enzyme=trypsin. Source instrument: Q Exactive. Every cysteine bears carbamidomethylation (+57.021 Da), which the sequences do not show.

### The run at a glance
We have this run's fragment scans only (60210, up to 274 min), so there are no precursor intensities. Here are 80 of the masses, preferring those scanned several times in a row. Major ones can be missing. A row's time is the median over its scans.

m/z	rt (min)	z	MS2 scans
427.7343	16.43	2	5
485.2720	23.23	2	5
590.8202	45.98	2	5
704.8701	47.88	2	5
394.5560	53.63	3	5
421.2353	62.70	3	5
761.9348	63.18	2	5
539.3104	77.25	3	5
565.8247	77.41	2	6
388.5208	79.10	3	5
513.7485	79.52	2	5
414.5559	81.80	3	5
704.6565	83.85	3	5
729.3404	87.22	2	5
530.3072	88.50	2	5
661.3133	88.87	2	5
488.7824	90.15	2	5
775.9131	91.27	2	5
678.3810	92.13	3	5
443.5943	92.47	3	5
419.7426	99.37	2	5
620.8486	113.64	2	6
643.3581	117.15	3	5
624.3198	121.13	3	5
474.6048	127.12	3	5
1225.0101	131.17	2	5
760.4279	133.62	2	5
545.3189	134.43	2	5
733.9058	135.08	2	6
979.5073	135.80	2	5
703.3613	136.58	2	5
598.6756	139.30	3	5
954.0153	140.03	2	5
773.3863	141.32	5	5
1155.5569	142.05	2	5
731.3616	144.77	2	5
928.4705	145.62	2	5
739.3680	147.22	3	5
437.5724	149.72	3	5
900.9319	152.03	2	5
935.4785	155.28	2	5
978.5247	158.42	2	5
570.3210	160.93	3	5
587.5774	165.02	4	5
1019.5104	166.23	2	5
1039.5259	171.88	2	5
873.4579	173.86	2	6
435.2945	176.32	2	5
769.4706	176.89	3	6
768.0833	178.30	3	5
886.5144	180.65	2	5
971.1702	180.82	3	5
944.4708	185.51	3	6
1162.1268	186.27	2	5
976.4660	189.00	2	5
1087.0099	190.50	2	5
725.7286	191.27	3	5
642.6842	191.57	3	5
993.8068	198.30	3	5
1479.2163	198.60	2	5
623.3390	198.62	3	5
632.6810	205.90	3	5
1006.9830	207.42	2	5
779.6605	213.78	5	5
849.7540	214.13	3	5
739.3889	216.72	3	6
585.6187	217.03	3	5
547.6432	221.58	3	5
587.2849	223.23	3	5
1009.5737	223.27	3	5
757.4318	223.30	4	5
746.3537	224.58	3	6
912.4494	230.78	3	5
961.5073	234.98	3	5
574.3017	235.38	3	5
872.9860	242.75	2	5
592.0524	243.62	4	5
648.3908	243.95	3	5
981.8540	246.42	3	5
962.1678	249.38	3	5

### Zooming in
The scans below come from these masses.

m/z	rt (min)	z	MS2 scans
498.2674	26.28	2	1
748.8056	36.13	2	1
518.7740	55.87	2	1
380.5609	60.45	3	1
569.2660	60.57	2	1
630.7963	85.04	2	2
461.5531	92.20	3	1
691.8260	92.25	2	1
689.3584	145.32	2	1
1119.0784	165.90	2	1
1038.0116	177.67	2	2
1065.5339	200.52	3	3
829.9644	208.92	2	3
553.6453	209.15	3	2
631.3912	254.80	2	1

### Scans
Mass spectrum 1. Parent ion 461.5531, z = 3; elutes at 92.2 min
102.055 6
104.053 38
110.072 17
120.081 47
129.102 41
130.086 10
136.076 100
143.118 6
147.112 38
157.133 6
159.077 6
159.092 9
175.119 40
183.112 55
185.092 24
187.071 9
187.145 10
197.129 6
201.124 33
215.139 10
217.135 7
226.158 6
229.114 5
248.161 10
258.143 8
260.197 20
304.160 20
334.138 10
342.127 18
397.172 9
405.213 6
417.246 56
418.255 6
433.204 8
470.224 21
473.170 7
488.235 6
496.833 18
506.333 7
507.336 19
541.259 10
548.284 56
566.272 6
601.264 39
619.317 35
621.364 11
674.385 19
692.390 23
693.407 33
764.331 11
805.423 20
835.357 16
Best match: KPDEMYAMLER, near certain, 99%
Explained peaks: immonium Y = 136.076, y3 = 417.246, y4 = 548.284, y1 = 175.119, b5 = 601.264, immonium M = 104.053, y5 = 619.317, b4 = 470.224, y2 = 304.160, int(PDE) = 342.127, b7 = 835.357, b6 = 764.331, int(PDEM) = 473.170, immonium E = 102.055, b2 = 226.158

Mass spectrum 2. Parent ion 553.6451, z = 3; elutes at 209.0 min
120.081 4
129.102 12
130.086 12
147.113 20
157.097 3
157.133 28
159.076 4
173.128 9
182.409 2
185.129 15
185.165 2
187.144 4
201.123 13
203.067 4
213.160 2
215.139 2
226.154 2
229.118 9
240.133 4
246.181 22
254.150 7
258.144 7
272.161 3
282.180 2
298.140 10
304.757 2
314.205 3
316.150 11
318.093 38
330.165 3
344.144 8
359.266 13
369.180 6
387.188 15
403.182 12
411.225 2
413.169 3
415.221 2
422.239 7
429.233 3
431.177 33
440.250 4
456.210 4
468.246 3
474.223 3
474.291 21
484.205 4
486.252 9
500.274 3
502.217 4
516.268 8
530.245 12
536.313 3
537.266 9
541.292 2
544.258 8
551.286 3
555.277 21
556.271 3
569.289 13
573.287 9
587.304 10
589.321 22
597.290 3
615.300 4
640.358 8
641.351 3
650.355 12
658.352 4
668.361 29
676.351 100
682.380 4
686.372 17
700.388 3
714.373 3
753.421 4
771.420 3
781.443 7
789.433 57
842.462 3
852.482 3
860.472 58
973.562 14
Best match: VGTLDSLLALSDDLVK, near certain, 99%
Explained peaks: y6 = 676.351, y8 = 860.472, y7 = 789.433, int(SDD) = 318.093, int(LSDD) = 431.177, b7-H2O = 668.361, int(LA-CO) = 157.133, y5 = 589.321, y2 = 246.181, y4 = 474.291, b6-H2O = 555.277, y1 = 147.113, b7 = 686.372, int(LA) = 185.129, int(GTLD) = 387.188, y9 = 973.562, y3 = 359.266, int(SL) = 201.123, a2 = 129.102, y1-NH3 = 130.086, int(LDS) = 316.150, int(LDS-H2O) = 298.140, int(SL-CO) = 173.128, b5 = 486.252, int(LD) = 229.118, b6 = 573.287, int(DDL) = 344.144, b8-H2O = 781.443, int(GTL-H2O) = 254.150, b3 = 258.144, int(DS) = 203.067, b3-H2O = 240.133, int(GT) = 159.076, int(TL-CO) = 187.144, y8-H2O = 842.462, y7-H2O = 771.420, b9-H2O = 852.482, int(LDSL) = 429.233, b2 = 157.097, b5-H2O = 468.246, int(GTL) = 272.161, int(SLL) = 314.205, y6-NH3²⁺ = 330.165, int(TL) = 215.139, int(LV) = 213.160, int(LV-CO) = 185.165

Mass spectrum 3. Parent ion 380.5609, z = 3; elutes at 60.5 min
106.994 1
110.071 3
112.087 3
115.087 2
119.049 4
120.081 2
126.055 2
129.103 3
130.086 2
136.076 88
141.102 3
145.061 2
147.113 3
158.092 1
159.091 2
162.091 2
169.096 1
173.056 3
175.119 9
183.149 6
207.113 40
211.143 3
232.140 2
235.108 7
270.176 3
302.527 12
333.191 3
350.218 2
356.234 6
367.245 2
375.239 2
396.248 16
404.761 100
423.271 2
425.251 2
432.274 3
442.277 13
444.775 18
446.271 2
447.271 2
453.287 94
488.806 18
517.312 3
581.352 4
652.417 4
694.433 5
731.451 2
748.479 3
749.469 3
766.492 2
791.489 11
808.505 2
Best match: YAPPIRPIGR, near certain, 99%
Explained peaks: y7²⁺ = 404.761, y8²⁺ = 453.287, immonium Y = 136.076, a2 = 207.113, y8-NH3²⁺ = 444.775, y9²⁺ = 488.806, y7-NH3²⁺ = 396.248, y4 = 442.277, y8³⁺ = 302.527, y7-NH3 = 791.489, y1 = 175.119, b2 = 235.108, y6²⁺ = 356.234, int(PI-CO) = 183.149, y6-NH3 = 694.433, y5-NH3 = 581.352, y7³⁺ = 270.176, int(AP-CO) = 141.102, immonium R-NH3 = 112.087, int(PI) = 211.143, int(PIR) = 367.245, y2 = 232.140, y4-NH3 = 425.251, y1-NH3 = 158.092, int(AP) = 169.096

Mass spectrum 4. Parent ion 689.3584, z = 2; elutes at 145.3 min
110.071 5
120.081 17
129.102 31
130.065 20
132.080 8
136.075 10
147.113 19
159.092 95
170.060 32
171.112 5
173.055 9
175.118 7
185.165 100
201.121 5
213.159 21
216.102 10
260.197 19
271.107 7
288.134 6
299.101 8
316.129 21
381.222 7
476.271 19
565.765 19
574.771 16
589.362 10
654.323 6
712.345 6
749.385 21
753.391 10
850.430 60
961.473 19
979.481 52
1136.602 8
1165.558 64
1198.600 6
Best match: LVWETCLSELK, near certain, 99%
Explained peaks: a2 = 185.165, immonium W = 159.092, y9 = 1165.558, y7 = 850.430, y8 = 979.481, y1-H2O = 129.102, b2 = 213.159, int(WE) = 316.129, y6 = 749.385, y2 = 260.197, y8-H2O = 961.473, y1 = 147.113, y4 = 476.271, y9-NH3²⁺ = 574.771, int(WE-CO) = 288.134, int(LS) = 201.121

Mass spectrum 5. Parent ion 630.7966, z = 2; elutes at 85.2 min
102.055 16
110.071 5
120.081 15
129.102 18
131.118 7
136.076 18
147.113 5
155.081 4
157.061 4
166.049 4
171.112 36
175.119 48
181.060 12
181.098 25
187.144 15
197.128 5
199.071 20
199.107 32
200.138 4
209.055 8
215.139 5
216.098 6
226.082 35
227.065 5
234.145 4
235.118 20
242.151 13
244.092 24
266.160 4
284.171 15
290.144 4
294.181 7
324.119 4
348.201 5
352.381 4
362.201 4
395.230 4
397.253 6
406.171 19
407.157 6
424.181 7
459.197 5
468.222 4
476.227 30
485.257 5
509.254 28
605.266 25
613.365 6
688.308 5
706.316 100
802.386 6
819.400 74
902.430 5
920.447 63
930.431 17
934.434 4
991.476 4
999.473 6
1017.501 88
Best match: ENPTLTEWDR, near certain, 99%
Explained peaks: y5 = 706.316, y8 = 1017.501, y6 = 819.400, y7 = 920.447, y1 = 175.119, int(PT-CO) = 171.112, b2-H2O = 226.082, int(PT) = 199.107, y3 = 476.227, y8²⁺ = 509.254, y4 = 605.266, int(PT-H2O) = 181.098, b2 = 244.092, a1 = 102.055, int(TL-CO) = 187.144, b4-H2O = 424.181, a2 = 216.098, int(TL) = 215.139, int(TL-H2O) = 197.128, b2-NH3 = 227.065, y5-H2O = 688.308, y7-H2O = 902.430, y3-NH3 = 459.197, y2 = 290.144, b3-NH3 = 324.119

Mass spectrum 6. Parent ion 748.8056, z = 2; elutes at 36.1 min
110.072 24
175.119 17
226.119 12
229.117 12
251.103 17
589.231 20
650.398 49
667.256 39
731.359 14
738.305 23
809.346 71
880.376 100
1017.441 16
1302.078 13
Best match: DYNSHAAASCMNR, near certain, 98%
Explained peaks: y8 = 880.376, y7 = 809.346, y5 = 667.256, immonium H = 110.072, y6 = 738.305, y1 = 175.119, a2 = 251.103, y9 = 1017.441

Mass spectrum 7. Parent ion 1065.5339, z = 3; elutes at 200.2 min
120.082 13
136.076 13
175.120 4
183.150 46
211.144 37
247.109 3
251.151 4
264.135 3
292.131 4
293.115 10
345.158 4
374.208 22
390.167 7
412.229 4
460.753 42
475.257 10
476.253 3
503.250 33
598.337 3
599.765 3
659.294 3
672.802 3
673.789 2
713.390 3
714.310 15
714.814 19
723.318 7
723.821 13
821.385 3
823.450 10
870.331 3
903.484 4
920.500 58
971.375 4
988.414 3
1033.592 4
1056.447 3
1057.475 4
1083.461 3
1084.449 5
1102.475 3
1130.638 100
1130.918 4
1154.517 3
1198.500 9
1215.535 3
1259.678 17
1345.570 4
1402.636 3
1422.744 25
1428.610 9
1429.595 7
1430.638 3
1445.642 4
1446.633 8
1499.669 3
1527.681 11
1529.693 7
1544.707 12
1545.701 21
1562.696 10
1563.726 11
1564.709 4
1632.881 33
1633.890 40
Best match: QYVDEDHTLNFTVPIYEPLPPQYFIR, very likely, 90%
Explained peaks: y9 = 1130.638, y7 = 920.500, int(PI-CO) = 183.150, y7²⁺ = 460.753, y13 iso1 = 1633.890, int(PI) = 211.144, y13 = 1632.881, int(PIYE) = 503.250, y11 = 1422.744, int(PIY) = 374.208, b13-NH3 = 1545.701, y10 = 1259.678, immonium Y = 136.076, immonium F = 120.082, b12-NH3²⁺ = 723.821, b13-H2O = 1544.707, int(YE) = 293.115, y6 = 823.450, b13 = 1562.696, b10-NH3 = 1198.500, b12-NH3 = 1446.633, int(YEP) = 390.167, b12-H2O²⁺ = 723.318, b9-NH3 = 1084.449, b11-NH3 = 1345.570, b8-NH3 = 971.375, y6²⁺ = 412.229, b2 = 292.131, y7-NH3 = 903.484, y8 = 1033.592, b12-H2O = 1445.642, y1 = 175.120, a2 = 264.135, b7-NH3 = 870.331, b10 = 1215.535, b8 = 988.414, b11-H2O²⁺ = 672.802, y4 = 598.337, b10-NH3²⁺ = 599.765, b14-H2O²⁺ = 821.385, int(PIYEPL) = 713.390, int(TLNF) = 476.253

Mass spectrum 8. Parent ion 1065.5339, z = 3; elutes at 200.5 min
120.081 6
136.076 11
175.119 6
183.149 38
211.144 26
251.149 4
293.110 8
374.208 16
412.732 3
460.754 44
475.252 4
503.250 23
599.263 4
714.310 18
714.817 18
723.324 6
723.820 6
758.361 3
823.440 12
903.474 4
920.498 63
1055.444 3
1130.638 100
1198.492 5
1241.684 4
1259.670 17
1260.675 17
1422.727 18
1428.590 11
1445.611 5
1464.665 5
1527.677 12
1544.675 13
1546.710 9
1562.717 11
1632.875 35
Same precursor as scan 7 and at about the same time. The peaks in common include that scan's y1, y6, y7, y7²⁺, y9, y10, y11 and y13.
Best match: QYVDEDHTLNFTVPIYEPLPPQYFIR, very likely, 90%
Explained peaks: y9 = 1130.638, y7 = 920.498, y7²⁺ = 460.754, int(PI-CO) = 183.149, y13 = 1632.875, int(PI) = 211.144, int(PIYE) = 503.250, y11 = 1422.727, y10 iso1 = 1260.675, y10 = 1259.670, int(PIY) = 374.208, b13-H2O = 1544.675, y6 = 823.440, b13 = 1562.717, immonium Y = 136.076, int(YE) = 293.110, immonium F = 120.081, b12-NH3²⁺ = 723.820, b12-H2O²⁺ = 723.324, y1 = 175.119, b10-NH3 = 1198.492, b12-H2O = 1445.611, b10-H2O²⁺ = 599.263, y10-H2O = 1241.684, y7-NH3 = 903.474

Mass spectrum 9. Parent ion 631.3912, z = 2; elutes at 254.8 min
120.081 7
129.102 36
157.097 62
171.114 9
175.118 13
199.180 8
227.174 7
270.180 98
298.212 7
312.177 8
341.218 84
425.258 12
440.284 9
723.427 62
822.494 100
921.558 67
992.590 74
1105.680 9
Best match: (carb)-LLAVVNALLHR, very likely, 90%
Explained peaks: y7 = 822.494, b2 = 270.180, b3 = 341.218, y9 = 992.590, y8 = 921.558, b1 = 157.097, y6 = 723.427, a1 = 129.102, y1 = 175.118, y3 = 425.258, y10 = 1105.680, b4 = 440.284, int(AV) = 171.114, int(LL-CO) = 199.180, y2 = 312.177, int(LL) = 227.174, int(ALL) = 298.212

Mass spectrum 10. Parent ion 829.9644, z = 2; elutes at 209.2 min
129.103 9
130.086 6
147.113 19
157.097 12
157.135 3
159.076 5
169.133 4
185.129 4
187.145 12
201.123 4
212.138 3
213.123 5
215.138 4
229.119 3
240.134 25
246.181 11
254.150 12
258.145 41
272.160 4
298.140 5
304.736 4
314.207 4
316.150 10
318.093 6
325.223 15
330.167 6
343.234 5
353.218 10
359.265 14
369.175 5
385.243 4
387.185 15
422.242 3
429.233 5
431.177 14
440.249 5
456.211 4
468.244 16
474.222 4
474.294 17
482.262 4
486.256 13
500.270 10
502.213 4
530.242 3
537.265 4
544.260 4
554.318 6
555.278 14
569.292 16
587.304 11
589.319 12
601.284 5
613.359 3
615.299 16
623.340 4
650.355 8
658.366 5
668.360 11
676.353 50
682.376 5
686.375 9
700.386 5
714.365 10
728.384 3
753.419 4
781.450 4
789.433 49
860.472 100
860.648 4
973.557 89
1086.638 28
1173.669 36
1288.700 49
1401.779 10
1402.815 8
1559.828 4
The same neutral mass as scan 2, at another charge and at about the same time. Shared peaks include scan 2's y2, y3, y4, y5, y6, y7, y8 and y9.
Best match: VGTLDSLLALSDDLVK, near certain, 99%
Explained peaks: y8 = 860.472, y9 = 973.557, y6 = 676.353, y7 = 789.433, y12 = 1288.700, b3 = 258.145, y11 = 1173.669, y10 = 1086.638, b3-H2O = 240.134, y1 = 147.113, y4 = 474.294, b5-H2O = 468.244, int(GTLD) = 387.185, int(LSDD) = 431.177, y3 = 359.265, b6-H2O = 555.278, b5 = 486.256, y5 = 589.319, int(GTL-H2O) = 254.150, int(TL-CO) = 187.145, b2 = 157.097, b7-H2O = 668.360, y2 = 246.181, int(LDS) = 316.150, b4-H2O = 353.218, y13 = 1401.779, a2 = 129.103, b7 = 686.375, y1-NH3 = 130.086, int(SDD) = 318.093, int(TLD) = 330.167, int(LDSL) = 429.233, int(GT) = 159.076, int(LDS-H2O) = 298.140, int(TL) = 215.138, int(SLL) = 314.207, int(SLLA) = 385.243, int(SL) = 201.123, int(LA) = 185.129, int(GTL) = 272.160, b8-H2O = 781.450, int(LD) = 229.119, int(LA-CO) = 157.135

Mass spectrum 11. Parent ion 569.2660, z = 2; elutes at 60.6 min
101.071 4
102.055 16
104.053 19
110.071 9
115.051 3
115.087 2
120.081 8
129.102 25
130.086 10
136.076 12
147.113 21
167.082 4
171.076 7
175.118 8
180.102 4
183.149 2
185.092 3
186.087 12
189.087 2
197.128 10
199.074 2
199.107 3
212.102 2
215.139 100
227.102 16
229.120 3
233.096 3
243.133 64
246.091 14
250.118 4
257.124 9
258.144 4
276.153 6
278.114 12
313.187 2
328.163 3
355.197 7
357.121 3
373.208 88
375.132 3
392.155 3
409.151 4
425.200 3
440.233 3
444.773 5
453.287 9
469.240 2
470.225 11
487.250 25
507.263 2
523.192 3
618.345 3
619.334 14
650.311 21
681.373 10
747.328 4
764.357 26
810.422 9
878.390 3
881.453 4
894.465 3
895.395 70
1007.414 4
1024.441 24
Best match: LEMNYNPEK, near certain, 99%
Explained peaks: a2 = 215.139, y3 = 373.208, y7 = 895.395, b2 = 243.133, y6 = 764.357, y1-H2O = 129.102, y4 = 487.250, y8 = 1024.441, y1 = 147.113, y5 = 650.311, immonium M = 104.053, int(PE) = 227.102, immonium E = 102.055, int(MN) = 246.091, immonium Y = 136.076, int(NY) = 278.114, y4-NH3 = 470.225, y1-NH3 = 130.086, y3-H2O = 355.197, y2 = 276.153, int(MNY) = 409.151, y8-NH3 = 1007.414, int(NY-CO) = 250.118, y2-H2O = 258.144, int(PE-CO) = 199.107, int(MNYN) = 523.192, int(NYN) = 392.155, int(EMN-H2O) = 357.121, int(EMN) = 375.132, y4-H2O = 469.240, int(NP) = 212.102

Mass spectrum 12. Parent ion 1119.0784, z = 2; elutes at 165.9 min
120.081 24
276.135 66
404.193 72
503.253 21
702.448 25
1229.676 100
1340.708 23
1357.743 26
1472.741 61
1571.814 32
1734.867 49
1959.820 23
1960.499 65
Best match: FQQVYVDQPSVEDTISILR, very likely, 90%
Explained peaks: y11 = 1229.676, b3 = 404.193, b2 = 276.135, y13 = 1472.741, y15 = 1734.867, y14 = 1571.814, y12 = 1357.743, y6 = 702.448, immonium F = 120.081, y12-NH3 = 1340.708, b4 = 503.253

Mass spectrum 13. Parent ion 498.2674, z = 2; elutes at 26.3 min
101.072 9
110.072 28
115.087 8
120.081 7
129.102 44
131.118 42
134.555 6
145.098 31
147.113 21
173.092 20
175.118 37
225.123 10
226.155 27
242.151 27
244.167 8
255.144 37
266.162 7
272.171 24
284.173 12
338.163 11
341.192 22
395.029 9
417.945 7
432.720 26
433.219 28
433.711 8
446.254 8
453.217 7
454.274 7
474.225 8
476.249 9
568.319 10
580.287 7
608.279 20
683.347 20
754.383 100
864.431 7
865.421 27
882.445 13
Best match: IQADNIGHK, near certain, 99%
Explained peaks: y7 = 754.383, y1-H2O = 129.102, immonium H = 110.072, y8-NH3²⁺ = 433.219, y8-NH3 = 865.421, b2 = 242.151, y8-H2O²⁺ = 432.720, y3 = 341.192, y1 = 147.113, y6 = 683.347, y8 = 882.445, y2 = 284.173, b2-NH3 = 225.123, y5 = 568.319, immonium Q = 101.072, y4 = 454.274, y2-H2O = 266.162, y8-H2O = 864.431

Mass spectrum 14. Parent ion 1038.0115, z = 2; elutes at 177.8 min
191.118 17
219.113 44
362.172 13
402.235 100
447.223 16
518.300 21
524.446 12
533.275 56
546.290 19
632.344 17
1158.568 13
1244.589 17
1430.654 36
Best match: AFVDLVDASGYAYAVMPSAK, very likely, 90%
Explained peaks: y4 = 402.235, y5 = 533.275, b2 = 219.113, y14 = 1430.654, a5 = 518.300, b5 = 546.290, a2 = 191.118, y12 = 1244.589, y6 = 632.344, int(FVD) = 362.172

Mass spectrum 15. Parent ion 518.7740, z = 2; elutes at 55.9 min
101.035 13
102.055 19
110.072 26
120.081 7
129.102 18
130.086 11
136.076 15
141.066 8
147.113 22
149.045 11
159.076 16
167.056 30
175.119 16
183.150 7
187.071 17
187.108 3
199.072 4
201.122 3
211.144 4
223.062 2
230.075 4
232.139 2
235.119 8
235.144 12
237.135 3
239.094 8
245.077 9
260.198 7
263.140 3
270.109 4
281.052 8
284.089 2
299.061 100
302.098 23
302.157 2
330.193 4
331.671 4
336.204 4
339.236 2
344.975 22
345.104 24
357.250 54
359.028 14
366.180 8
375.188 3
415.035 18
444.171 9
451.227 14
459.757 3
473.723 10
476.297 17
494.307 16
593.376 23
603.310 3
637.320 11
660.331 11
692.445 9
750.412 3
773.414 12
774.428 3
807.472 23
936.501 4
Best match: (carb)-GEDVVHPLK, very likely, 90%
Explained peaks: y3 = 357.250, immonium H = 110.072, b3 = 345.104, y5 = 593.376, y7 = 807.472, y1 = 147.113, immonium E = 102.055, y1-H2O = 129.102, y4-H2O = 476.297, y4 = 494.307, int(DVVH) = 451.227, b1 = 101.035, y1-NH3 = 130.086, b4 = 444.171, y6 = 692.445, y2 = 260.198, b2 = 230.075, int(VVH) = 336.204, y8-H2O²⁺ = 459.757, y3-H2O = 339.236

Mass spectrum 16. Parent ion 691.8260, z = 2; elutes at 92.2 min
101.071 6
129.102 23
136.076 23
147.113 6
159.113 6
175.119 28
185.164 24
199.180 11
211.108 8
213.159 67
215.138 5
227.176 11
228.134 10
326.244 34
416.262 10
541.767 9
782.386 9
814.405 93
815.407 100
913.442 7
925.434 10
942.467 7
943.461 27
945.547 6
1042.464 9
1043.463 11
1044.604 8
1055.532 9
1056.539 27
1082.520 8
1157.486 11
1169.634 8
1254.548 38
Best match: KPDEMYAMLER, near certain, 99%
Explained peaks: y10 = 1254.548, y1 = 175.119, immonium Y = 136.076, y8 iso1 = 1043.463, y9 = 1157.486, y6 = 782.386, y8 = 1042.464, y7 = 913.442

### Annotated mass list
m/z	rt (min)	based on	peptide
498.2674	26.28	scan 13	IQADNIGHK
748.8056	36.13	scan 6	DYNSHAAASCMNR
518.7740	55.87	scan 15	(carb)-GEDVVHPLK
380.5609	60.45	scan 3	YAPPIRPIGR
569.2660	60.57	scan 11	LEMNYNPEK
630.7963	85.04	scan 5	ENPTLTEWDR
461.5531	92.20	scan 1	KPDEMYAMLER
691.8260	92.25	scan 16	KPDEMYAMLER
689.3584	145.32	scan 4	LVWETCLSELK
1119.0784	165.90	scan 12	FQQVYVDQPSVEDTISILR
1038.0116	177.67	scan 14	AFVDLVDASGYAYAVMPSAK
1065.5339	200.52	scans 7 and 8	QYVDEDHTLNFTVPIYEPLPPQYFIR
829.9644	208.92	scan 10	VGTLDSLLALSDDLVK
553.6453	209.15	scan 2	VGTLDSLLALSDDLVK
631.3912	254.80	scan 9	(carb)-LLAVVNALLHR